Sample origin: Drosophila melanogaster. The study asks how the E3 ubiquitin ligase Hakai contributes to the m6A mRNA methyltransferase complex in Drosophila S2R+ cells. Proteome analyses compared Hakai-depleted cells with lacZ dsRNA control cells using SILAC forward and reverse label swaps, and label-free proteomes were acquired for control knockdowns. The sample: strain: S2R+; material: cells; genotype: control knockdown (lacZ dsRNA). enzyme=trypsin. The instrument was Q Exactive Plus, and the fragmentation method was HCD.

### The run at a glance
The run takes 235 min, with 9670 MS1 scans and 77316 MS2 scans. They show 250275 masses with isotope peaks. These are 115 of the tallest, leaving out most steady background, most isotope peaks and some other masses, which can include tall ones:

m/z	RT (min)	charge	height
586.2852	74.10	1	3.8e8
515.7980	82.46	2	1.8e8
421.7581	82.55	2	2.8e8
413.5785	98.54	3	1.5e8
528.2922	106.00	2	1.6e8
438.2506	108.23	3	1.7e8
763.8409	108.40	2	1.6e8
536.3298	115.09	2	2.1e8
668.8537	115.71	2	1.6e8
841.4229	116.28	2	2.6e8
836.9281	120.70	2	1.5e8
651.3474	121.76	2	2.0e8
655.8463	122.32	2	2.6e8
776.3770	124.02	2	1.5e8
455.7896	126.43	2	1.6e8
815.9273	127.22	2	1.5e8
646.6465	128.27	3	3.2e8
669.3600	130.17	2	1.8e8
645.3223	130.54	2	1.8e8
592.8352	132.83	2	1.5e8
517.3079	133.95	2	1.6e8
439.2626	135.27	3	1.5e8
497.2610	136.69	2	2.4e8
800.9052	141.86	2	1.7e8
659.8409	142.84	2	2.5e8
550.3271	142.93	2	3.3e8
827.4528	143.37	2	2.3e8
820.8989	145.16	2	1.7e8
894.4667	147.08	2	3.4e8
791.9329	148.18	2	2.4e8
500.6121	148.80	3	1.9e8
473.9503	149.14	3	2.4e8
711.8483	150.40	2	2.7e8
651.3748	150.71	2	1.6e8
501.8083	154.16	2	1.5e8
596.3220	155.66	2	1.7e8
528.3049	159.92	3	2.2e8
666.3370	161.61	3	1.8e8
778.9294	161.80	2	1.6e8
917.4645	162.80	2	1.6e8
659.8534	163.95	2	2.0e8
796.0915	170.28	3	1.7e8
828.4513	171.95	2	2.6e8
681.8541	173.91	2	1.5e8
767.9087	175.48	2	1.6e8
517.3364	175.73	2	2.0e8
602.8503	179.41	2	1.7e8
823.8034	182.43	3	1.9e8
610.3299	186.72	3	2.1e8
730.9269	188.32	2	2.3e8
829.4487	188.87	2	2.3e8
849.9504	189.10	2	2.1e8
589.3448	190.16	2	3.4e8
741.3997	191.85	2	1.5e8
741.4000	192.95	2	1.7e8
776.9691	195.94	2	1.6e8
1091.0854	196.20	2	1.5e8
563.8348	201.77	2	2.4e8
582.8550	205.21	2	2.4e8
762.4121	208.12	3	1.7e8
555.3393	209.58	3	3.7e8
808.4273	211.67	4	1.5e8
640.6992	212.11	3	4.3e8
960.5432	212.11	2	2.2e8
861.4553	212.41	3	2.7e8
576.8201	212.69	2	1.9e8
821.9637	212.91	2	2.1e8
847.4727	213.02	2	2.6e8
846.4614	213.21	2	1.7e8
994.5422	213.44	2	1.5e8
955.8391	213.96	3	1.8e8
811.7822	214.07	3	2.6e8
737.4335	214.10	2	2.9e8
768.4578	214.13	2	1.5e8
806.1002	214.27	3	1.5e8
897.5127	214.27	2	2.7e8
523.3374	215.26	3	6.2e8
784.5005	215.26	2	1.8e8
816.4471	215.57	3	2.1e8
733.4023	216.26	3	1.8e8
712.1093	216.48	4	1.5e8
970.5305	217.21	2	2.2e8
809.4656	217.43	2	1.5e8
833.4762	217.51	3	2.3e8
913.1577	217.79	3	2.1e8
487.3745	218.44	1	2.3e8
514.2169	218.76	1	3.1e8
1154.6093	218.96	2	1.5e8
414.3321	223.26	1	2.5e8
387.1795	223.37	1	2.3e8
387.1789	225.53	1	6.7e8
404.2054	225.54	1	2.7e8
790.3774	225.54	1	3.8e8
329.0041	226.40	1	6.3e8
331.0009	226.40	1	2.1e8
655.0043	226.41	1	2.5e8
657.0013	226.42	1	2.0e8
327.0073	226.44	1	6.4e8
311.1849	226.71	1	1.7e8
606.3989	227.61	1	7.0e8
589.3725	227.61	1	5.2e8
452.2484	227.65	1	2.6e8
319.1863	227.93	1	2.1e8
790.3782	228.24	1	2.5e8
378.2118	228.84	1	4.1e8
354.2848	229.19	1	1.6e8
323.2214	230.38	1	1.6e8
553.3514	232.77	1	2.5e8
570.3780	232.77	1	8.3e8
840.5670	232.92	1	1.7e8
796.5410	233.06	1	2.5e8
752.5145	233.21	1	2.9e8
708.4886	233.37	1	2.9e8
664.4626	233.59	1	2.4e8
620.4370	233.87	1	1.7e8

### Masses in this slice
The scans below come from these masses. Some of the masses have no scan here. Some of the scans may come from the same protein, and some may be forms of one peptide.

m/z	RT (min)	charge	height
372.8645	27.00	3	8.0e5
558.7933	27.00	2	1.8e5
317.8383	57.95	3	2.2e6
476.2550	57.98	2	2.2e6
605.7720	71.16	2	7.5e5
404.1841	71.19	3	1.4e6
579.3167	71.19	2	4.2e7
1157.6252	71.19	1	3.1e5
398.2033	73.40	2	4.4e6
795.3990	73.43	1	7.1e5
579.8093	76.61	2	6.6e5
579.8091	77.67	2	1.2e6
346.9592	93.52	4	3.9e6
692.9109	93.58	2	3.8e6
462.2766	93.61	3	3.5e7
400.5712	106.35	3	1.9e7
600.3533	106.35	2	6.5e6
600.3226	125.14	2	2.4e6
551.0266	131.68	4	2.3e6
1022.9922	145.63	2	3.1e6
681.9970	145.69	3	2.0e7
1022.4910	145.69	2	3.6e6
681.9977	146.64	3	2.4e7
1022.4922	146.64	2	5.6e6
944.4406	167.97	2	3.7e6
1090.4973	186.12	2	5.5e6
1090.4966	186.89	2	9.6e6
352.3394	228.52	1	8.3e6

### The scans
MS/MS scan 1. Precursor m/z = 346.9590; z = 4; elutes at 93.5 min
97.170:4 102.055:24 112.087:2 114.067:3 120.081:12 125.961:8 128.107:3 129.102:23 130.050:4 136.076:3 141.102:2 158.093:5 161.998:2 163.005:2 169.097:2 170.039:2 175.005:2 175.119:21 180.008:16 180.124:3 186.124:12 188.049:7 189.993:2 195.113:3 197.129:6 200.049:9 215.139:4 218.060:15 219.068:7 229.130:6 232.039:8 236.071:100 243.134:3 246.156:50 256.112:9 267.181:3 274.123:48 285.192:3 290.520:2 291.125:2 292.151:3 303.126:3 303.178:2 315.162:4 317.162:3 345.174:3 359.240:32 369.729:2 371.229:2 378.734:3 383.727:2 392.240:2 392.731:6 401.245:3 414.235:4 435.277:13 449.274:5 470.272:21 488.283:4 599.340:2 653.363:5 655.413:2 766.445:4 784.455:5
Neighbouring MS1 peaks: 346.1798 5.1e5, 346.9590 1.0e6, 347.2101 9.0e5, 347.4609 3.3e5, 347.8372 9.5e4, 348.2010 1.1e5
Peptide candidates: {"GKVEKLEIELAR": 0.99}
Fragment annotation: 102.055 -> Imm-E, 112.087 -> Imm-R-NH3, 158.093 -> y1-NH3+, 169.097 -> b2-NH3+, 175.119 -> y1+, 180.124 -> y3++, 186.124 -> b2+, 229.130 -> y2-NH3+, 246.156 -> y2+, 267.181 -> b3-H2O+, 285.192 -> b3+, 359.240 -> y3+, 371.229 -> int EKL, 383.727 -> b7-H2O++, 392.731 -> b7++, 414.235 -> b4+, 449.274 -> b8++, 470.272 -> y4-H2O+, 488.283 -> y4+, 655.413 -> b6+, 766.445 -> b7-H2O+, 784.455 -> b7+

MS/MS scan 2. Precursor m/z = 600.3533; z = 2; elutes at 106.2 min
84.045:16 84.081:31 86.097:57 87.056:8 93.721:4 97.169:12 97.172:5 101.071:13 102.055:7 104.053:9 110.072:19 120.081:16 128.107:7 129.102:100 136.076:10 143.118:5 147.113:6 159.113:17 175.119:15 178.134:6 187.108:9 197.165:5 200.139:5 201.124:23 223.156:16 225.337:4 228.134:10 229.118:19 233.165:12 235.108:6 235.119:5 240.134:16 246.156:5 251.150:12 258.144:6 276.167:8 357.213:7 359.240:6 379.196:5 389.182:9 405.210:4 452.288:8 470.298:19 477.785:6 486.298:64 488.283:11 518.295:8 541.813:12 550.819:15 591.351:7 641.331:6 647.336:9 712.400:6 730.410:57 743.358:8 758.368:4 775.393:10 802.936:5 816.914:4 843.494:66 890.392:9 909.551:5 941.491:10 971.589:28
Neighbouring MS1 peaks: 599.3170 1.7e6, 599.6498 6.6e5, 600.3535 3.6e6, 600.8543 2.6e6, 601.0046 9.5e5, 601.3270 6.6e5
Relative to scan 1, this peptide measures about 185.11 Da lighter. Shared peaks include scan 1's y1+, y2+, y3+ and y4+. Shifted by that mass: scan 1's b4+ to 229.118 (b2+ here), b6+ to 470.298 (b4+ here).
Peptide candidates: {"VEKLEIELAR": 0.99}
Fragment annotation: 84.045 -> Imm-E-H2O, 84.081 -> Imm-K-NH3, 86.097 -> Imm-L/I, 102.055 -> Imm-E, 175.119 -> y1+, 201.124 -> a2+, 229.118 -> b2+, 240.134 -> int EK-H2O, 246.156 -> y2+, 258.144 -> int EK, 357.213 -> b3+, 359.240 -> y3+, 452.288 -> b4-H2O+, 470.298 -> b4+, 486.298 -> y8++, 488.283 -> y4+, 541.813 -> y9-H2O++, 550.819 -> y9++, 591.351 -> parent-H2O++, 712.400 -> y6-H2O+, 730.410 -> y6+, 843.494 -> y7+, 971.589 -> y8+

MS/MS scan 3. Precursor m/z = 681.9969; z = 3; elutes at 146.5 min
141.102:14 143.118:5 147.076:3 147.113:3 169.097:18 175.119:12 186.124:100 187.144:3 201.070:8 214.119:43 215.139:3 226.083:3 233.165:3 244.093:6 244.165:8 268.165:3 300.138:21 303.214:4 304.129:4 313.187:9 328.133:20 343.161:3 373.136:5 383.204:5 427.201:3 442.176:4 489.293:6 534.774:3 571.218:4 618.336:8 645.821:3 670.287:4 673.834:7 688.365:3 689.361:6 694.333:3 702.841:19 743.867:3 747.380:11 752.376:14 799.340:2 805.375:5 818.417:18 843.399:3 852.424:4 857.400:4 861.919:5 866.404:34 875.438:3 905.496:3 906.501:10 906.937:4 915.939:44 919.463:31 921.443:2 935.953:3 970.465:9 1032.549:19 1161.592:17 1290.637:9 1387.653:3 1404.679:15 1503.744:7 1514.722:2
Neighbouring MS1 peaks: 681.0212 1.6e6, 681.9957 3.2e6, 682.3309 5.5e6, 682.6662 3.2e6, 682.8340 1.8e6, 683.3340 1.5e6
Peptide candidates: {"NVVC(nem)VNEELTAEEWKR": 0.99}
Fragment annotation: 175.119 -> y1+, 186.124 -> a2+, 187.144 -> int LT-CO, 214.119 -> b2+, 215.139 -> int LT, 226.083 -> int NE-H2O, 244.093 -> int NE, 300.138 -> int VC(nem)-CO, 303.214 -> y2+, 313.187 -> b3+, 328.133 -> int VC(nem), 343.161 -> int VNE, 373.136 -> int NEE, 427.201 -> int VVC(nem), 442.176 -> int C(nem)VN, 489.293 -> y3+, 571.218 -> int C(nem)VNE, 618.336 -> y4+, 645.821 -> y10++, 694.333 -> y11-NH3++, 702.841 -> y11++, 743.867 -> y12-NH3++, 747.380 -> y5+, 752.376 -> y12++, 818.417 -> y6+, 857.400 -> y13-H2O++, 866.404 -> y13++, 906.937 -> y14-H2O++, 915.939 -> y14++, 919.463 -> y7+, 1032.549 -> y8+, 1161.592 -> y9+, 1290.637 -> y10+, 1387.653 -> y11-NH3+, 1404.679 -> y11+, 1503.744 -> y12+

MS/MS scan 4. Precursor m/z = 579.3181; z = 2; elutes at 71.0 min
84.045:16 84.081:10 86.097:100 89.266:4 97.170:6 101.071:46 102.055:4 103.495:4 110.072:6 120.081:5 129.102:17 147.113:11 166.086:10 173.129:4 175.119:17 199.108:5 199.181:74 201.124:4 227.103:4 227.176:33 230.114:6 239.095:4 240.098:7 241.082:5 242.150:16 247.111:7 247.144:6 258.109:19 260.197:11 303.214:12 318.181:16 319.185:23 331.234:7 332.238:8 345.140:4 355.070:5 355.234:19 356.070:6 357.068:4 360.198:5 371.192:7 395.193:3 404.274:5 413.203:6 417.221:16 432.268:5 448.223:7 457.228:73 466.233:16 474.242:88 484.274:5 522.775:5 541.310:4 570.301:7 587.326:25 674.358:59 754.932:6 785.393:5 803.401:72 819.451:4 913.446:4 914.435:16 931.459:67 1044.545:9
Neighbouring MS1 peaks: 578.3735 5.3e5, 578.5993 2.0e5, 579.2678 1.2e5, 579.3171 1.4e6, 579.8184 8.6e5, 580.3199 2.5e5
Peptide candidates: {"ILQESLGGNAR": 0.99}
Fragment annotation: 84.045 -> Imm-E-H2O, 86.097 -> Imm-L/I, 101.071 -> Imm-Q, 102.055 -> Imm-E, 173.129 -> int SL-CO, 175.119 -> y1+, 199.181 -> a2+, 201.124 -> int SL, 227.176 -> b2+, 230.114 -> int QE-CO, 240.098 -> int QE-H2O, 242.150 -> int LQ, 258.109 -> int QE, 345.140 -> int QES, 355.234 -> b3+, 360.198 -> y3+, 371.192 -> int LQE, 417.221 -> y4+, 457.228 -> y9-H2O++, 466.233 -> y9++, 474.242 -> y5+, 484.274 -> b4+, 522.775 -> y10++, 587.326 -> y6+, 674.358 -> y7+, 785.393 -> y8-H2O+, 803.401 -> y8+, 913.446 -> y9-H2O+, 914.435 -> y9-NH3+, 931.459 -> y9+, 1044.545 -> y10+

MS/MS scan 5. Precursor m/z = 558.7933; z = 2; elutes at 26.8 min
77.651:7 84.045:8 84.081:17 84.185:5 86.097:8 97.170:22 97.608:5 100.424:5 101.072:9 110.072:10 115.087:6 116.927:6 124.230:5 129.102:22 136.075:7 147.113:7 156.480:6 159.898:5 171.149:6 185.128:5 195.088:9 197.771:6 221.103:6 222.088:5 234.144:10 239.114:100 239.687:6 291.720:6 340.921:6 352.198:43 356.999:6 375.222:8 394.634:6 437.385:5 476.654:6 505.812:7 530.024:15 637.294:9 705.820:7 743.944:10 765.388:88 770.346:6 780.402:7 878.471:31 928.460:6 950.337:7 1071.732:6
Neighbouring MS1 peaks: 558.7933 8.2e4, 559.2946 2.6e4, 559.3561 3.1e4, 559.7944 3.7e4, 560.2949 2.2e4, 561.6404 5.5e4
Peptide candidates: {"THIPYRDSK": 0.98}
Fragment annotation: 84.081 -> Imm-K-NH3, 86.097 -> Imm-L/I, 110.072 -> Imm-H, 129.102 -> y1-H2O+, 136.075 -> Imm-Y, 147.113 -> y1+, 221.103 -> b2-H2O+, 234.144 -> y2+, 239.114 -> b2+, 352.198 -> b3+, 765.388 -> y6+, 878.471 -> y7+

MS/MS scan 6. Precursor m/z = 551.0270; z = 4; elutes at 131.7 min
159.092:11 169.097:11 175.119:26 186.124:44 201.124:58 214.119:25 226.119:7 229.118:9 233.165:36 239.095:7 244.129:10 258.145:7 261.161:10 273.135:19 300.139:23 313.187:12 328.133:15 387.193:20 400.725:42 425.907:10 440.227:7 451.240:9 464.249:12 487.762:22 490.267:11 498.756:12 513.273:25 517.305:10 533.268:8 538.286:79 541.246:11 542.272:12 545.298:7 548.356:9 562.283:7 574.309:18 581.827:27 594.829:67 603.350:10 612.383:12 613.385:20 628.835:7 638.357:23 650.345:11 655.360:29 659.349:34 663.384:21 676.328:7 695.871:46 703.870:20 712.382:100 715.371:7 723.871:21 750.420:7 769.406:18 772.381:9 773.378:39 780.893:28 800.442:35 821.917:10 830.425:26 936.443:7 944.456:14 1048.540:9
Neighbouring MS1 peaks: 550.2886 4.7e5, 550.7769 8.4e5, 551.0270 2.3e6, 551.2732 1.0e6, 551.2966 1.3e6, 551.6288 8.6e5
Peptide candidates: {"NVVC(nem)VNEELTAEEWKRR at M+1": 0.99}
Fragment annotation: 159.092 -> Imm-W, 175.119 -> y1+, 186.124 -> a2+, 214.119 -> b2+, 313.187 -> b3+, 487.762 -> y7++, 538.286 -> y8++, 541.246 -> b4+, 594.829 -> y9++, 650.345 -> y10-H2O++, 659.349 -> y10++, 723.871 -> y11++, 772.381 -> y12-NH3++, 780.893 -> y12++, 821.917 -> y13-NH3++, 830.425 -> y13++, 944.456 -> y14++

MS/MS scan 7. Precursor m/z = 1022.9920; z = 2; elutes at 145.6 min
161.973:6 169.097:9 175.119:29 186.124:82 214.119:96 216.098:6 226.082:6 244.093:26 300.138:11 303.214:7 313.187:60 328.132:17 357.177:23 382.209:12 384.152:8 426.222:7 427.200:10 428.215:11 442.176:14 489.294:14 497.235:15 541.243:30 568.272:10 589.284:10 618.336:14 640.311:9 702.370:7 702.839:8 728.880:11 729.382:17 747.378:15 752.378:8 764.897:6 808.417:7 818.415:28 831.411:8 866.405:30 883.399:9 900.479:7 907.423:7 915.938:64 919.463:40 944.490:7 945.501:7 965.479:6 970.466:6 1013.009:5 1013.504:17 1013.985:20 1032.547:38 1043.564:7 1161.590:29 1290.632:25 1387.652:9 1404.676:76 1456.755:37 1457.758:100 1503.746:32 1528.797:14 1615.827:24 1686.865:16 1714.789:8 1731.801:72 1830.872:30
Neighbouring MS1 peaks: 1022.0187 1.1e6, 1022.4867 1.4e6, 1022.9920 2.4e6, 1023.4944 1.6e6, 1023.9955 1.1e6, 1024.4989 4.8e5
Peptide candidates: {"NVVC(nem)VNEELTAEEWKR at M+1": 0.99}
Fragment annotation: 175.119 -> y1+, 186.124 -> a2+, 214.119 -> b2+, 216.098 -> int NE-CO, 226.082 -> int NE-H2O, 244.093 -> int NE, 300.138 -> int VC(nem)-CO, 303.214 -> y2+, 313.187 -> b3+, 328.132 -> int VC(nem), 427.200 -> int VVC(nem), 442.176 -> int C(nem)VN, 489.294 -> y3+, 541.243 -> b4+, 618.336 -> y4+, 640.311 -> b5+, 702.839 -> y11++, 747.378 -> y5+, 752.378 -> y12++, 818.415 -> y6+, 866.405 -> y13++, 883.399 -> b7+, 907.423 -> y14-NH3++, 915.938 -> y14++, 919.463 -> y7+, 965.479 -> y15++, 1013.985 -> parent-NH3++, 1032.547 -> y8+, 1161.590 -> y9+, 1290.632 -> y10+, 1387.652 -> y11-NH3+, 1404.676 -> y11+, 1503.746 -> y12+, 1714.789 -> y13-NH3+, 1731.801 -> y13+, 1830.872 -> y14+

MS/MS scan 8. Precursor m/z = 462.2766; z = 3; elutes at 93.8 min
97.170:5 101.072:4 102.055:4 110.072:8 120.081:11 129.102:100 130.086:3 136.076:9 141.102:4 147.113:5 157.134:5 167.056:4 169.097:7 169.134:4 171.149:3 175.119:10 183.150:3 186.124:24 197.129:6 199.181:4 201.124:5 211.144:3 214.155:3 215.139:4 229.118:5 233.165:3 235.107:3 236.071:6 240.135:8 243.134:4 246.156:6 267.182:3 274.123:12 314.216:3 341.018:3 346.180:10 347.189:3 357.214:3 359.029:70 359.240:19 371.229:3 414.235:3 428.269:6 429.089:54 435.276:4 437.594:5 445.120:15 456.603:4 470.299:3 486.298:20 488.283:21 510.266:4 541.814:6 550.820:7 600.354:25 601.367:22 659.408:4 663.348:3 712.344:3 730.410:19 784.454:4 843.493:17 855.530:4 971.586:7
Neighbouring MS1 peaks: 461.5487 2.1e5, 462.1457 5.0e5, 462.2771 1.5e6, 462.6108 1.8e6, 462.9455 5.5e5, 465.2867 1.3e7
Same neutral mass as scan 1, at another charge and at about the same time. Shared peaks include that scan's b2+, b4+, b7+, y1+, y2+, y3+ and y4+.
Peptide candidates: {"GKVEKLEIELAR": 0.99}
Fragment annotation: 102.055 -> Imm-E, 169.097 -> b2-NH3+, 175.119 -> y1+, 186.124 -> b2+, 246.156 -> y2+, 267.182 -> b3-H2O+, 357.214 -> int KVE, 359.240 -> y3+, 371.229 -> int EKL, 414.235 -> b4+, 456.603 -> parent-NH3+++, 470.299 -> int VEKL, 486.298 -> y8++, 488.283 -> y4+, 541.814 -> y9-H2O++, 550.820 -> y9++, 600.354 -> y10++, 601.367 -> y5+, 730.410 -> y6+, 784.454 -> b7+, 843.493 -> y7+, 971.586 -> y8+

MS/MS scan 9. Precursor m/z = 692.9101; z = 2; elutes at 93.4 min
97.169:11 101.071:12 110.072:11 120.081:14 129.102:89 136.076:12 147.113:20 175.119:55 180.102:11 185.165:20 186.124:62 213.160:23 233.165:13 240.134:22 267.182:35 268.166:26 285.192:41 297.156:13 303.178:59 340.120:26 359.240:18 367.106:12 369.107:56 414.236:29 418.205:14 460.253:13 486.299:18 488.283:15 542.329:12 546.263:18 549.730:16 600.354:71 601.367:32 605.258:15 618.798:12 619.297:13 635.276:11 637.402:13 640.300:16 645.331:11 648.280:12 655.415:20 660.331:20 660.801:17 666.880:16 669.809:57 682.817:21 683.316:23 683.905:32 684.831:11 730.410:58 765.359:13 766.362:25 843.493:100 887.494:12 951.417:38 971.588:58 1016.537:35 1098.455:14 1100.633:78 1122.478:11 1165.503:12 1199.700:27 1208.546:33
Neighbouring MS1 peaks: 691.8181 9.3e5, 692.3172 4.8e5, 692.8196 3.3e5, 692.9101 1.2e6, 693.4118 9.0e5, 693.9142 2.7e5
The same neutral mass as scan 1, at another charge and at about the same time. The peaks in common include that scan's b2+, b3+, b4+, b6+, y1+, y3+ and y4+.
Peptide candidates: {"GKVEKLEIELAR": 0.99}
Fragment annotation: 175.119 -> y1+, 186.124 -> b2+, 267.182 -> b3-H2O+, 268.166 -> b3-NH3+, 285.192 -> b3+, 359.240 -> y3+, 414.236 -> b4+, 486.299 -> y8++, 488.283 -> y4+, 542.329 -> b5+, 600.354 -> y10++, 601.367 -> y5+, 637.402 -> b6-H2O+, 655.415 -> b6+, 683.905 -> parent-H2O++, 730.410 -> y6+, 843.493 -> y7+, 971.588 -> y8+, 1100.633 -> y9+, 1199.700 -> y10+

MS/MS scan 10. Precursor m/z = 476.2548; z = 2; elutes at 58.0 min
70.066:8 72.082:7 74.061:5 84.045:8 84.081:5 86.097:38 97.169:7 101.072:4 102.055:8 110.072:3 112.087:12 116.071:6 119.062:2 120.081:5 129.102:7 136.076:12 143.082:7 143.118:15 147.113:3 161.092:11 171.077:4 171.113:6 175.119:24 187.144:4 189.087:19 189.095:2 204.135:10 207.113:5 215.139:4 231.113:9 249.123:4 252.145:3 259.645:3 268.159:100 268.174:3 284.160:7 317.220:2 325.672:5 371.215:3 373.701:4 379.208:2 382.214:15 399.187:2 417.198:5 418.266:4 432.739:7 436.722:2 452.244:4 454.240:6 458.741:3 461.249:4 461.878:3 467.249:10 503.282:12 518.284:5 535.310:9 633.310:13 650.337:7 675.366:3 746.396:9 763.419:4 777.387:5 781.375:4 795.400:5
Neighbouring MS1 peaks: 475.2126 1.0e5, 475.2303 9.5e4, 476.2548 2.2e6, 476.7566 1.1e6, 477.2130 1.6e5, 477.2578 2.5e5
Peptide candidates: {"STLDFGRR": 0.98}
Fragment annotation: 74.061 -> Imm-T, 86.097 -> Imm-L/I, 112.087 -> Imm-R-NH3, 120.081 -> Imm-F, 161.092 -> a2+, 171.077 -> b2-H2O+, 175.119 -> y1+, 187.144 -> int TL-CO, 189.087 -> b2+, 215.139 -> int TL, 259.645 -> y4-NH3++, 268.159 -> y4++, 284.160 -> b3-H2O+, 325.672 -> y5++, 371.215 -> y3-NH3+, 373.701 -> y6-NH3++, 382.214 -> y6++, 399.187 -> b4-H2O+, 417.198 -> b4+, 432.739 -> y7++, 467.249 -> parent-H2O++, 518.284 -> y4-NH3+, 535.310 -> y4+, 633.310 -> y5-NH3+, 650.337 -> y5+, 746.396 -> y6-NH3+, 763.419 -> y6+, 777.387 -> b7+

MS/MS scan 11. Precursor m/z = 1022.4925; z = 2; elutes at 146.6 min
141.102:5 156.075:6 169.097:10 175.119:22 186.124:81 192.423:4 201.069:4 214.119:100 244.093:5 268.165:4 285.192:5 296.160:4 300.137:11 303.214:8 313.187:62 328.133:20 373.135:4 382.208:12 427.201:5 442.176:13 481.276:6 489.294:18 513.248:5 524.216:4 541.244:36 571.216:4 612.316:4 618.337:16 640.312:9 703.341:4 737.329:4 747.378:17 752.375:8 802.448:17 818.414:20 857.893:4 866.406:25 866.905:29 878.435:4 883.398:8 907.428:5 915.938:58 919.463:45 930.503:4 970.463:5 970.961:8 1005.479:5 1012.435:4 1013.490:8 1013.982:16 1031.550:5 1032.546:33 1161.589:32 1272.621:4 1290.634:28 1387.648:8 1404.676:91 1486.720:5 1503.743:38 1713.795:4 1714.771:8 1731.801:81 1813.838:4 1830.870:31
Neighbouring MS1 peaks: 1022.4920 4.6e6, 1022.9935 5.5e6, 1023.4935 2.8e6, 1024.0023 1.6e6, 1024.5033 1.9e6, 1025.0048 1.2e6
The same neutral mass as scan 3, in a different charge state and at about the same time. Recurring here: that scan's y8+, y9+, y10+, y11+, y12+, y12++, y13++ and y14++.
Peptide candidates: {"NVVC(nem)VNEELTAEEWKR": 0.99}
Fragment annotation: 175.119 -> y1+, 186.124 -> a2+, 214.119 -> b2+, 244.093 -> int NE, 285.192 -> a3+, 296.160 -> b3-NH3+, 300.137 -> int VC(nem)-CO, 303.214 -> y2+, 313.187 -> b3+, 328.133 -> int VC(nem), 373.135 -> int NEE, 427.201 -> int VVC(nem), 442.176 -> int C(nem)VN, 489.294 -> y3+, 513.248 -> a4+, 524.216 -> b4-NH3+, 541.244 -> b4+, 571.216 -> int C(nem)VNE, 612.316 -> a5+, 618.337 -> y4+, 640.312 -> b5+, 737.329 -> b6-NH3+, 747.378 -> y5+, 752.375 -> y12++, 818.414 -> y6+, 857.893 -> y13-NH3++, 866.406 -> y13++, 866.905 -> y13++ isotope, 883.398 -> b7+, 907.428 -> y14-NH3++, 915.938 -> y14++, 919.463 -> y7+, 1012.435 -> b8+, 1013.490 -> parent-H2O++, 1013.982 -> parent-NH3++, 1032.546 -> y8+, 1161.589 -> y9+, 1272.621 -> y10-H2O+, 1290.634 -> y10+, 1387.648 -> y11-NH3+, 1404.676 -> y11+, 1486.720 -> y12-NH3+, 1503.743 -> y12+, 1713.795 -> y13-H2O+, 1714.771 -> y13-NH3+, 1731.801 -> y13+, 1813.838 -> y14-NH3+, 1830.870 -> y14+

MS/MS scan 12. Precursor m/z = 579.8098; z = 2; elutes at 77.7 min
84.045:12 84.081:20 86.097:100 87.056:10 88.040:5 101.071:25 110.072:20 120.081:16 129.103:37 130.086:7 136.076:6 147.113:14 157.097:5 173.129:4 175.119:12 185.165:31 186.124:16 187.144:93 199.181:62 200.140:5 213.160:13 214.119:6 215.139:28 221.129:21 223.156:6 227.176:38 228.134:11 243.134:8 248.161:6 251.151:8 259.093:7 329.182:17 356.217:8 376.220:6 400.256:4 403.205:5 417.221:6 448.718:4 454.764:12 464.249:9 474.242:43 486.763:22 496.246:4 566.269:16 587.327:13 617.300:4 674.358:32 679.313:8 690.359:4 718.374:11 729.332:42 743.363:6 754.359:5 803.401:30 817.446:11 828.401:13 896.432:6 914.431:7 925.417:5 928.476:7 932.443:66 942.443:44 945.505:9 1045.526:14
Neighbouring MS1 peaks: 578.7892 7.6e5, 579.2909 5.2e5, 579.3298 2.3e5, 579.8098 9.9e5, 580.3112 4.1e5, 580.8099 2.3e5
Compared with scan 4, this peptide measures about 0.98 Da heavier. Recurring here: scan 4's b2+, y1+, y4+, y5+, y6+, y7+ and y8+. Moved by the same mass: that scan's b3+ to 356.217, y9+ to 932.443, y10+ to 1045.526.
Peptide candidates: {"ILQ(deam)ESLGGNAR": 0.99}
Fragment annotation: 84.045 -> Imm-E-H2O, 86.097 -> Imm-L/I, 87.056 -> Imm-N, 175.119 -> y1+, 199.181 -> a2+, 227.176 -> b2+, 228.134 -> int LGG, 356.217 -> b3+, 417.221 -> y4+, 474.242 -> y5+, 587.327 -> y6+, 674.358 -> y7+, 803.401 -> y8+, 896.432 -> b9-NH3+, 914.431 -> y9-H2O+, 932.443 -> y9+, 1045.526 -> y10+

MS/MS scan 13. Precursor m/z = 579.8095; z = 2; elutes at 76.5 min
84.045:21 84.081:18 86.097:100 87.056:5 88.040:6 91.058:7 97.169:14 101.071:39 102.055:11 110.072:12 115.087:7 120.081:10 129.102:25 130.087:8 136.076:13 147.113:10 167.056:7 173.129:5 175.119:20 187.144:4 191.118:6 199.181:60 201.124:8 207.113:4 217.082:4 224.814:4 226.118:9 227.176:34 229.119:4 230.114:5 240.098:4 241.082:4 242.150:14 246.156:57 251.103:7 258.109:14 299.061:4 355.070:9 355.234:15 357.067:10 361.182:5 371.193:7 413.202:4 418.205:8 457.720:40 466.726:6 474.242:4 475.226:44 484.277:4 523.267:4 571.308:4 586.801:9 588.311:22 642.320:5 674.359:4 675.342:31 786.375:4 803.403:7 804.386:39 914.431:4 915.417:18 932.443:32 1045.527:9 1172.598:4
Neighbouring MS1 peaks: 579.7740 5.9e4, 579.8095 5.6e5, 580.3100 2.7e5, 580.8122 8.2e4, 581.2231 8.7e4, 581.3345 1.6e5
The same precursor as scan 12. A modification may sit on another residue here, which would move the fragments between the two sites. Shared peaks include that scan's b2+, y1+, y9+ and y10+.
Peptide candidates: {"ILQESLGGN(deam)AR": 0.99}
Fragment annotation: 84.045 -> Imm-E-H2O, 86.097 -> Imm-L/I, 101.071 -> Imm-Q, 102.055 -> Imm-E, 173.129 -> int SL-CO, 175.119 -> y1+, 199.181 -> a2+, 201.124 -> int SL, 217.082 -> int ES, 227.176 -> b2+, 230.114 -> int QE-CO, 240.098 -> int QE-H2O, 242.150 -> int LQ, 246.156 -> y2+, 258.109 -> int QE, 355.234 -> b3+, 361.182 -> y3+, 371.193 -> int LQE, 418.205 -> y4+, 457.720 -> y9-H2O++, 466.726 -> y9++, 475.226 -> y5+, 484.277 -> b4+, 523.267 -> y10++, 571.308 -> b5+, 588.311 -> y6+, 675.342 -> y7+, 786.375 -> y8-H2O+, 804.386 -> y8+, 914.431 -> y9-H2O+, 915.417 -> y9-NH3+, 932.443 -> y9+, 1045.527 -> y10+

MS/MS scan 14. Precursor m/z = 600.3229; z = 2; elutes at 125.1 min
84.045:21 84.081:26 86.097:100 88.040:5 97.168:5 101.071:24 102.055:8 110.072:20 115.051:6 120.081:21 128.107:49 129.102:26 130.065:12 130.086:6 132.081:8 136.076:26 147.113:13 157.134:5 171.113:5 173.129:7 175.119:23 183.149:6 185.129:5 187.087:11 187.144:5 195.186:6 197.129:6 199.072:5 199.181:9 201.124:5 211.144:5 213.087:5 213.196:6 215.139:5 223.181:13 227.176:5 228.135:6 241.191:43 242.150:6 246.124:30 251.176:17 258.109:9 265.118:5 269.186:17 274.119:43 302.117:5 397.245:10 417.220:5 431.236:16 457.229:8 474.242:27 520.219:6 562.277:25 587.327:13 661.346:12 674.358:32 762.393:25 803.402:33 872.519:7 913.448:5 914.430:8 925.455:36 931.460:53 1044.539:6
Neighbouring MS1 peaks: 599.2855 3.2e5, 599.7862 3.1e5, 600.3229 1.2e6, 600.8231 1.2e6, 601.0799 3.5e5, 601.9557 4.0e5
Compared with scan 4, this peptide measures about 42.01 Da heavier. Shared peaks include that scan's y1+, y4+, y5+, y6+, y7+, y8+, y9+ and y10+. Moved by the same mass: scan 4's b2+ to 269.186, b3+ to 397.245.
Peptide candidates: {"(ac)-ILQESLGGNAR": 0.65, "none of these": 0.35}
Fragment annotation: 84.045 -> Imm-E-H2O, 86.097 -> Imm-L/I, 101.071 -> Imm-Q, 102.055 -> Imm-E, 115.051 -> int GG, 128.107 -> a1+, 171.113 -> int LG, 173.129 -> int SL-CO, 175.119 -> y1+, 201.124 -> int SL, 228.135 -> int LGG, 241.191 -> a2+, 242.150 -> int LQ, 251.176 -> b2-H2O+, 258.109 -> int QE, 269.186 -> b2+, 397.245 -> b3+, 417.220 -> y4+, 457.229 -> y9-H2O++, 474.242 -> y5+, 587.327 -> y6+, 674.358 -> y7+, 803.402 -> y8+, 913.448 -> y9-H2O+, 914.430 -> y9-NH3+, 931.460 -> y9+, 1044.539 -> y10+

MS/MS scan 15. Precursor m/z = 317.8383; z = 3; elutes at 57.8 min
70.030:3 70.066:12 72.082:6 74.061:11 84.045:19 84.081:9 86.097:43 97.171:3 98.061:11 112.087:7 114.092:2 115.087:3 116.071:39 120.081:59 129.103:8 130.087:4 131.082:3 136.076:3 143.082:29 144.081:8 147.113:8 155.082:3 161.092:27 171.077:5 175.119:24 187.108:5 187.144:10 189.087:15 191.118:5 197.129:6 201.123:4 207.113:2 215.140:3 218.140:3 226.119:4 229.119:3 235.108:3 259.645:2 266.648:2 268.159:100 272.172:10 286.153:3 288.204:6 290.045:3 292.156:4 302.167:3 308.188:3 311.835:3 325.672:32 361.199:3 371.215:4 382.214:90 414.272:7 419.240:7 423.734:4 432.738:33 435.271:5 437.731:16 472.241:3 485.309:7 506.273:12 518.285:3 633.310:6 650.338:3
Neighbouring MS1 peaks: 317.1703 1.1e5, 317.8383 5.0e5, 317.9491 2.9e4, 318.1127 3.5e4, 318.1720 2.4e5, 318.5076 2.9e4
The same neutral mass as scan 10, at another charge and at about the same time. Recurring here: scan 10's b2+, y1+, y4++, y5+, y5++, y6++ and y7++.
Peptide candidates: {"STLDFGRR": 0.99}
Fragment annotation: 74.061 -> Imm-T, 86.097 -> Imm-L/I, 112.087 -> Imm-R-NH3, 120.081 -> Imm-F, 161.092 -> a2+, 171.077 -> b2-H2O+, 175.119 -> y1+, 187.144 -> int TL-CO, 189.087 -> b2+, 197.129 -> int TL-H2O, 201.123 -> int LD-CO, 215.140 -> int TL, 229.119 -> int LD, 259.645 -> y4-NH3++, 268.159 -> y4++, 311.835 -> parent-H2O+++, 325.672 -> y5++, 361.199 -> int FGR, 371.215 -> y3-NH3+, 382.214 -> y6++, 423.734 -> y7-H2O++, 432.738 -> y7++, 518.285 -> y4-NH3+, 633.310 -> y5-NH3+, 650.338 -> y5+

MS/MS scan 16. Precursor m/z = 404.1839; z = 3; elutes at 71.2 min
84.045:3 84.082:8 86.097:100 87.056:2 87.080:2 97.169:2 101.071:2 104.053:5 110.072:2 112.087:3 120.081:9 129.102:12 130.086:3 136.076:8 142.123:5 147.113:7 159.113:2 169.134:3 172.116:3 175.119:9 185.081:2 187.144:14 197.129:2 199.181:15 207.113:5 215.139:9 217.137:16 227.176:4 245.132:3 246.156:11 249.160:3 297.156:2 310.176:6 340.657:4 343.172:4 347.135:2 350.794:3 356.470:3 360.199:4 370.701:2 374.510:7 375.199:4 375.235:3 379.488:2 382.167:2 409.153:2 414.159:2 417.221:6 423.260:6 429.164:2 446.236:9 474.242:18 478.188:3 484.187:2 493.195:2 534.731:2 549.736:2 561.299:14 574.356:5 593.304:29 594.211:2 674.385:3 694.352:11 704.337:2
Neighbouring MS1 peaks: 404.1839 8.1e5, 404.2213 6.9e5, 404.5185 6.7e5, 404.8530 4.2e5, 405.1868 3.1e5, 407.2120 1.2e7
Relative to scan 4, the neutral mass is about 52.91 Da heavier. Recurring here: scan 4's b2+, y1+, y3+, y4+ and y5+.
Peptide candidates: {"ILQESLGGNAR + an iron(III) ion in place of three protons (+52.911 Da) (site open)": 0.90}
Fragment annotation: 84.045 -> Imm-Q-NH3, 86.097 -> Imm-L/I, 87.056 -> Imm-N, 101.071 -> Imm-Q, 112.087 -> Imm-R-NH3, 175.119 -> y1+, 199.181 -> a2+, 227.176 -> b2+, 246.156 -> y2+, 343.172 -> y3-NH3+, 360.199 -> y3+, 417.221 -> y4+, 474.242 -> y5+

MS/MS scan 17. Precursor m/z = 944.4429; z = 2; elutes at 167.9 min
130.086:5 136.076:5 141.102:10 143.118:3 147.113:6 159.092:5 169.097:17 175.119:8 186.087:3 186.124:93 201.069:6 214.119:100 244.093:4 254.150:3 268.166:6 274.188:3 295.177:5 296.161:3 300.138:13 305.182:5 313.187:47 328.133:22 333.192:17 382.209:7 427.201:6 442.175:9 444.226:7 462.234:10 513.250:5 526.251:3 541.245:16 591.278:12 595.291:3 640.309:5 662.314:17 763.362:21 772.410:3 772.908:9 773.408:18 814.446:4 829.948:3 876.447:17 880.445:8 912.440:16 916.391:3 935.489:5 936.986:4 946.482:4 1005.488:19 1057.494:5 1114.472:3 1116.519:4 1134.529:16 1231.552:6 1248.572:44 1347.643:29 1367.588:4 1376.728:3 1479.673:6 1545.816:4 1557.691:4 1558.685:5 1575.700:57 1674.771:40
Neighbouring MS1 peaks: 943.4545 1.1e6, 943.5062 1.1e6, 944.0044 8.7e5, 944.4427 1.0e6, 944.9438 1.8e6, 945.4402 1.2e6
Compared with scan 3, the neutral mass is about 156.10 Da lighter. Recurring here: that scan's b2+ and b3+. Moved by the same mass: scan 3's y2+ to 147.113 (y1+ here), y3+ to 333.192 (y2+ here), y4+ to 462.234 (y3+ here), y5+ to 591.278 (y4+ here), y6+ to 662.314 (y5+ here).
Peptide candidates: {"NVVC(nem)VNEELTAEEWK": 0.99}
Fragment annotation: 130.086 -> y1-NH3+, 147.113 -> y1+, 159.092 -> Imm-W, 186.124 -> a2+, 214.119 -> b2+, 244.093 -> int NE, 295.177 -> b3-H2O+, 296.161 -> b3-NH3+, 300.138 -> int VC(nem)-CO, 313.187 -> b3+, 328.133 -> int VC(nem), 333.192 -> y2+, 427.201 -> int VVC(nem), 442.175 -> int C(nem)VN, 444.226 -> y3-H2O+, 462.234 -> y3+, 513.250 -> a4+, 541.245 -> b4+, 591.278 -> y4+, 640.309 -> b5+, 662.314 -> y5+, 763.362 -> y6+, 876.447 -> y7+, 1005.488 -> y8+, 1116.519 -> y9-H2O+, 1134.529 -> y9+, 1231.552 -> y10-NH3+, 1248.572 -> y10+, 1347.643 -> y11+, 1557.691 -> y12-H2O+, 1558.685 -> y12-NH3+, 1575.700 -> y12+, 1674.771 -> y13+

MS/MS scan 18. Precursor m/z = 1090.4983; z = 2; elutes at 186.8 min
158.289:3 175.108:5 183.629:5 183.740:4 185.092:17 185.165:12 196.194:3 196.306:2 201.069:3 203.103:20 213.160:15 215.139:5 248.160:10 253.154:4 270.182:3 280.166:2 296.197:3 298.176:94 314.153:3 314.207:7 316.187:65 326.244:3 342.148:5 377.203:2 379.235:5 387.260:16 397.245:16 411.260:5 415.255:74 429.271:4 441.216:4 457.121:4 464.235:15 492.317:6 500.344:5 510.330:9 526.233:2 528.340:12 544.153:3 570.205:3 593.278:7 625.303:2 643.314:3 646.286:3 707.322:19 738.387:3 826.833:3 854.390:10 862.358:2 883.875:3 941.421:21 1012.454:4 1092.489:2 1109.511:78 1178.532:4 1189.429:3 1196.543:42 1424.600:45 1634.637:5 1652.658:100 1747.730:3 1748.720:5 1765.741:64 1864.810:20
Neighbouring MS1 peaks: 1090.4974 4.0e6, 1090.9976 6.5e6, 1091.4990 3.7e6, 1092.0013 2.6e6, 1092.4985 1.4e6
Peptide candidates: {"TTIVIC(nem)C(nem)SPASFNESETK": 0.99}
Fragment annotation: 175.108 -> a2+, 185.092 -> b2-H2O+, 185.165 -> int IV-CO, 203.103 -> b2+, 213.160 -> int IV, 215.139 -> int TI, 248.160 -> y2+, 296.197 -> int TIV-H2O, 298.176 -> b3-H2O+, 314.153 -> int IC(nem)-CO, 314.207 -> int TIV, 316.187 -> b3+, 326.244 -> int IVI, 342.148 -> int IC(nem), 377.203 -> y3+, 387.260 -> a4+, 397.245 -> b4-H2O+, 415.255 -> b4+, 441.216 -> int VIC(nem), 457.121 -> int C(nem)C(nem), 464.235 -> y4+, 500.344 -> a5+, 510.330 -> b5-H2O+, 528.340 -> b5+, 544.153 -> int C(nem)C(nem)S, 570.205 -> int IC(nem)C(nem), 593.278 -> y5+, 646.286 -> int PASFNE, 707.322 -> y6+, 738.387 -> b6-H2O+, 826.833 -> y13++, 854.390 -> y7+, 941.421 -> y8+, 1012.454 -> y9+, 1092.489 -> y10-NH3+, 1109.511 -> y10+, 1178.532 -> y11-H2O+, 1196.543 -> y11+, 1424.600 -> y12+, 1634.637 -> y13-H2O+, 1652.658 -> y13+, 1747.730 -> y14-H2O+, 1748.720 -> y14-NH3+, 1765.741 -> y14+, 1864.810 -> y15+

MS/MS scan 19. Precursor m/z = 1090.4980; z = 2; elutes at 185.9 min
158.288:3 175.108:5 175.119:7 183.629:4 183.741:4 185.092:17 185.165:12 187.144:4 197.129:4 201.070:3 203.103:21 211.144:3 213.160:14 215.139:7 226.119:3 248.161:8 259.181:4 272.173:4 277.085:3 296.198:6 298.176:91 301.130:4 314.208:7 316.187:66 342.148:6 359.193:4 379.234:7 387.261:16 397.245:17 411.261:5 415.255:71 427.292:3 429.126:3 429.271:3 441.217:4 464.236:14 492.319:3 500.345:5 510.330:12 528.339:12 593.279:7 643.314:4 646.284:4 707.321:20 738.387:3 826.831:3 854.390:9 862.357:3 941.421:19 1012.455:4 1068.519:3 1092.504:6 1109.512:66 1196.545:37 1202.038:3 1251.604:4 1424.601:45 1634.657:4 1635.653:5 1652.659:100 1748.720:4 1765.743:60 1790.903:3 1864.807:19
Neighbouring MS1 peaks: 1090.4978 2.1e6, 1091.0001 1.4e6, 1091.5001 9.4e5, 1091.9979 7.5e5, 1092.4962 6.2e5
The same precursor as scan 18. Shared peaks include scan 18's y9+, y10+, y11+, y12+, y13+, y13++, y14+ and y15+.
Peptide candidates: {"TTIVIC(nem)C(nem)SPASFNESETK": 0.99}
Fragment annotation: 175.108 -> a2+, 185.092 -> b2-H2O+, 185.165 -> int IV-CO, 187.144 -> int TI-CO, 197.129 -> int TI-H2O, 203.103 -> b2+, 213.160 -> int IV, 215.139 -> int TI, 248.161 -> y2+, 296.198 -> int TIV-H2O, 298.176 -> b3-H2O+, 314.208 -> int TIV, 316.187 -> b3+, 342.148 -> int IC(nem), 359.193 -> y3-H2O+, 387.261 -> a4+, 397.245 -> b4-H2O+, 415.255 -> b4+, 427.292 -> int TIVI, 441.217 -> int VIC(nem), 464.236 -> y4+, 500.345 -> a5+, 510.330 -> b5-H2O+, 528.339 -> b5+, 593.279 -> y5+, 646.284 -> int PASFNE, 707.321 -> y6+, 738.387 -> b6-H2O+, 826.831 -> y13++, 854.390 -> y7+, 941.421 -> y8+, 1012.455 -> y9+, 1109.512 -> y10+, 1196.545 -> y11+, 1424.601 -> y12+, 1634.657 -> y13-H2O+, 1635.653 -> y13-H2O+ isotope, 1652.659 -> y13+, 1748.720 -> y14-NH3+, 1765.743 -> y14+, 1864.807 -> y15+

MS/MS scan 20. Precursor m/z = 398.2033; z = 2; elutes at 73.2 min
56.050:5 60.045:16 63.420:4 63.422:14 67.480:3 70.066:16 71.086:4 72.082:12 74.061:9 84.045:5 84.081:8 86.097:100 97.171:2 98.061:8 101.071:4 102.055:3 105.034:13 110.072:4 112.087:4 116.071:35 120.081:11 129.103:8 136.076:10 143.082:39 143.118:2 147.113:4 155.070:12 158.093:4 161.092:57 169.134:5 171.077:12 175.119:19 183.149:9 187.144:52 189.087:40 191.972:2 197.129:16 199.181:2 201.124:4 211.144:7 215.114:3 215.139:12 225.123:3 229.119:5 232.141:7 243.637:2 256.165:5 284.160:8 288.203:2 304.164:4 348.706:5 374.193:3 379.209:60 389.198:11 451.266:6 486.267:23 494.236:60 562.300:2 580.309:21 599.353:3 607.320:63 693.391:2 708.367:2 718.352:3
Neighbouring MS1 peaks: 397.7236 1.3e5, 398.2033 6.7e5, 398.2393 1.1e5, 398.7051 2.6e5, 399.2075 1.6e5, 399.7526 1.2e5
Compared with scan 15, this peptide measures about 156.10 Da lighter. The peaks in common include that scan's b2+ and y1+. Moved by the same mass, divided by the ion's charge: scan 15's y5+ to 494.236 (y4+ here), y6++ to 304.164 (y5++ here).
Peptide candidates: {"STLDFGR": 0.99}
Fragment annotation: 60.045 -> a1+, 74.061 -> Imm-T, 86.097 -> Imm-L/I, 112.087 -> Imm-R-NH3, 120.081 -> Imm-F, 158.093 -> y1-NH3+, 161.092 -> a2+, 171.077 -> b2-H2O+, 175.119 -> y1+, 187.144 -> int TL-CO, 189.087 -> b2+, 197.129 -> int TL-H2O, 201.124 -> int LD-CO, 215.114 -> y2-NH3+, 215.139 -> int TL, 229.119 -> int LD, 232.141 -> y2+, 284.160 -> b3-H2O+, 304.164 -> y5++, 379.209 -> y3+, 389.198 -> parent-H2O++, 494.236 -> y4+, 607.320 -> y5+, 708.367 -> y6+

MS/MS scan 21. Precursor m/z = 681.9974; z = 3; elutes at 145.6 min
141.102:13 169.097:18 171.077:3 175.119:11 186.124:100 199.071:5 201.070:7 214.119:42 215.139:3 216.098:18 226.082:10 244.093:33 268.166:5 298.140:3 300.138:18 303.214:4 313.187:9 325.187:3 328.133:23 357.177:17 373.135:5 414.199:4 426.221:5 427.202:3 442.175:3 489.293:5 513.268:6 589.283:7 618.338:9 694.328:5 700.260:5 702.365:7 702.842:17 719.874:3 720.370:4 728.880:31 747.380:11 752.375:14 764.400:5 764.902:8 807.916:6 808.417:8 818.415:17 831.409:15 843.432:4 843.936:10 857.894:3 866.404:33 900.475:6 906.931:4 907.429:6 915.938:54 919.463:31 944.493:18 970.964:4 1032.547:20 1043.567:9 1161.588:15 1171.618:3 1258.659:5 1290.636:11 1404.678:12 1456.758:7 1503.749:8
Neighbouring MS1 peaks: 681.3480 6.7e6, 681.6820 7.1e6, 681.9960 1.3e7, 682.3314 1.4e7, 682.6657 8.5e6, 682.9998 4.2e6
Same neutral mass as scan 11, at another charge. Shared peaks include that scan's y8+, y9+, y10+, y11+, y12+, y12++, y13++ and y14++.
Peptide candidates: {"NVVC(nem)VNEELTAEEWKR": 0.99}
Fragment annotation: 175.119 -> y1+, 186.124 -> a2+, 214.119 -> b2+, 215.139 -> int LT, 300.138 -> int VC(nem)-CO, 303.214 -> y2+, 313.187 -> b3+, 328.133 -> int VC(nem), 373.135 -> int NEE, 427.202 -> int VVC(nem), 442.175 -> int C(nem)VN, 489.293 -> y3+, 618.338 -> y4+, 694.328 -> y11-NH3++, 702.842 -> y11++, 747.380 -> y5+, 752.375 -> y12++, 818.415 -> y6+, 857.894 -> y13-NH3++, 866.404 -> y13++, 906.931 -> y14-H2O++, 907.429 -> y14-NH3++, 915.938 -> y14++, 919.463 -> y7+, 1032.547 -> y8+, 1161.588 -> y9+, 1290.636 -> y10+, 1404.678 -> y11+, 1503.749 -> y12+
Likely co-fragmented peptide: NELASAPTSQVIELYNHR [z=3] - 244.093 -> b2+, 357.177 -> b3+, 426.221 -> y3+, 589.283 -> y4+, 702.365 -> y5+, 831.409 -> y6+, 944.493 -> y7+, 1043.567 -> y8+, 1171.618 -> y9+, 1258.659 -> y10+, 1456.758 -> y12+

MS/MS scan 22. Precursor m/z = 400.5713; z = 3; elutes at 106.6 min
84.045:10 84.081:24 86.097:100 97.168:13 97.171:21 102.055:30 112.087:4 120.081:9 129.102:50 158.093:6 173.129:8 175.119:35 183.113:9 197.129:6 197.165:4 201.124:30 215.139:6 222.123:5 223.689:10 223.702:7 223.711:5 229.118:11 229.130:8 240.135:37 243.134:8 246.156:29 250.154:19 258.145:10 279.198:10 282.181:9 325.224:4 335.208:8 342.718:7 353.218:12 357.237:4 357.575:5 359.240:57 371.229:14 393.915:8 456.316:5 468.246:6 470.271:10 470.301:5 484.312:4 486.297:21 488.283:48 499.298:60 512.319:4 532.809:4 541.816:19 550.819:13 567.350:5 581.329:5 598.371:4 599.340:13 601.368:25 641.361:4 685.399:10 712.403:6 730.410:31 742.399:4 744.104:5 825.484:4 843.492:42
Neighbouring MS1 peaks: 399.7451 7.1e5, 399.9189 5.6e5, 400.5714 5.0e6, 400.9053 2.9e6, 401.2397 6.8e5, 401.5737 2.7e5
Same neutral mass as scan 2, at another charge and at about the same time. Shared peaks include that scan's y1+, y2+, y3+, y4+, y6+, y7+, y8++ and y9++.
Peptide candidates: {"VEKLEIELAR": 0.99}
Fragment annotation: 84.045 -> Imm-E-H2O, 84.081 -> Imm-K-NH3, 86.097 -> Imm-L/I, 102.055 -> Imm-E, 112.087 -> Imm-R-NH3, 158.093 -> y1-NH3+, 175.119 -> y1+, 201.124 -> a2+, 215.139 -> int LE-CO, 229.118 -> b2+, 229.130 -> y2-NH3+, 240.135 -> int EK-H2O, 243.134 -> int LE, 246.156 -> y2+, 258.145 -> int EK, 353.218 -> int EKL-H2O, 359.240 -> y3+, 371.229 -> int EKL, 470.271 -> y4-H2O+, 470.301 -> b4+, 484.312 -> int KLEI, 486.297 -> y8++, 488.283 -> y4+, 541.816 -> y9-H2O++, 550.819 -> y9++, 581.329 -> b5-H2O+, 599.340 -> b5+, 601.368 -> y5+, 712.403 -> y6-H2O+, 730.410 -> y6+, 825.484 -> y7-H2O+, 843.492 -> y7+

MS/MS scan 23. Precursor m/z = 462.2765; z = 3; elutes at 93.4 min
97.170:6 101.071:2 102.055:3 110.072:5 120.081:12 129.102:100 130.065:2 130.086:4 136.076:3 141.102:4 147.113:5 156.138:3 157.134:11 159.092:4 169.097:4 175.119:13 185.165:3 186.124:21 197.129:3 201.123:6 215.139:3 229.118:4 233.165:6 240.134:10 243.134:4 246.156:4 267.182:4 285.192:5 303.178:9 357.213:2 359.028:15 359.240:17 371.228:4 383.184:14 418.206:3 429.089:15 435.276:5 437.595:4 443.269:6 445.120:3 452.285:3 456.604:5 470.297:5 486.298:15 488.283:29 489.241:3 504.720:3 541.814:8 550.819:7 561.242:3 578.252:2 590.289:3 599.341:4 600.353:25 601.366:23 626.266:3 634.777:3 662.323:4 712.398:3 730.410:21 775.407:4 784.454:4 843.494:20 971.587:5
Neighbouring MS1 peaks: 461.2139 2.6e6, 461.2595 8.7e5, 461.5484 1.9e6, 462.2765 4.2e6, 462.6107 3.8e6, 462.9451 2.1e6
The same precursor as scan 8 and at about the same time. The peaks in common include that scan's y4+, y5+, y6+, y7+, y8+, y8++, y9++ and y10++.
Peptide candidates: {"GKVEKLEIELAR": 0.99}
Fragment annotation: 102.055 -> Imm-E, 169.097 -> b2-NH3+, 175.119 -> y1+, 186.124 -> b2+, 201.123 -> int VE-CO, 215.139 -> int LE-CO, 229.118 -> int VE, 243.134 -> int LE, 246.156 -> y2+, 267.182 -> b3-H2O+, 285.192 -> b3+, 357.213 -> int KVE, 359.240 -> y3+, 371.228 -> int EKL, 443.269 -> y11+++, 456.604 -> parent-NH3+++, 470.297 -> int VEKL, 486.298 -> y8++, 488.283 -> y4+, 541.814 -> y9-H2O++, 550.819 -> y9++, 600.353 -> y10++, 601.366 -> y5+, 712.398 -> y6-H2O+, 730.410 -> y6+, 784.454 -> b7+, 843.494 -> y7+, 971.587 -> y8+

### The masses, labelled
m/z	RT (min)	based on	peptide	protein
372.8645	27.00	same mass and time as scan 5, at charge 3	THIPYRDSK	Khc
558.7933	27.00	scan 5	THIPYRDSK	Khc
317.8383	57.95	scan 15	STLDFGRR	Khc
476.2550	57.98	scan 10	STLDFGRR	Khc
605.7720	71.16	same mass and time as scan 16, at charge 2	ILQESLGGNAR plus an iron(III) ion in place of three protons (+52.911 Da), site not determined	Khc
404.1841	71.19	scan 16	ILQESLGGNAR plus an iron(III) ion in place of three protons (+52.911 Da), site not determined	Khc
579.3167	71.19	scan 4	ILQESLGGNAR	Khc
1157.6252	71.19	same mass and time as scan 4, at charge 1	ILQESLGGNAR	Khc
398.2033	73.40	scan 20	STLDFGR	Khc
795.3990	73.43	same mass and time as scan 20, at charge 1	STLDFGR	Khc
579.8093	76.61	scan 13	ILQESLGGN(deam)AR	Khc
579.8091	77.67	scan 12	ILQ(deam)ESLGGNAR	Khc
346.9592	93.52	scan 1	GKVEKLEIELAR	Khc
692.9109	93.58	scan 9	GKVEKLEIELAR	Khc
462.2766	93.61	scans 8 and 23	GKVEKLEIELAR	Khc
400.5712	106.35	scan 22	VEKLEIELAR	Khc
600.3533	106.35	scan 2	VEKLEIELAR	Khc
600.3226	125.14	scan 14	(ac)-ILQESLGGNAR (uncertain)	Khc, if the peptide is right
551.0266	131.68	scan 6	NVVC(nem)VNEELTAEEWKRR at M+1	Khc
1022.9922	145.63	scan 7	NVVC(nem)VNEELTAEEWKR at M+1	Khc
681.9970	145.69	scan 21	NVVC(nem)VNEELTAEEWKR	Khc
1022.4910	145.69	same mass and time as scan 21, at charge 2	NVVC(nem)VNEELTAEEWKR	Khc
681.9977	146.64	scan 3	NVVC(nem)VNEELTAEEWKR	Khc
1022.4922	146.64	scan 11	NVVC(nem)VNEELTAEEWKR	Khc
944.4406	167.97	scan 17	NVVC(nem)VNEELTAEEWK	Khc
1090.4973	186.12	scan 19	TTIVIC(nem)C(nem)SPASFNESETK	Khc
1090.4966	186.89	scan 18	TTIVIC(nem)C(nem)SPASFNESETK	Khc
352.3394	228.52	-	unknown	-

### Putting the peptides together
- Scans 1, 2, 3, 4, 5, 6, 7, 8, 9, 10, 11, 12, 13, 15, 16, 17, 18, 19, 20, 21, 22 and 23: 10 peptides of Kinesin heavy chain (Khc, P17210). These scans cover residues 281-289, 293-329, 335-351 and 364-375 of its 975 residues. Scan 14 may belong here too.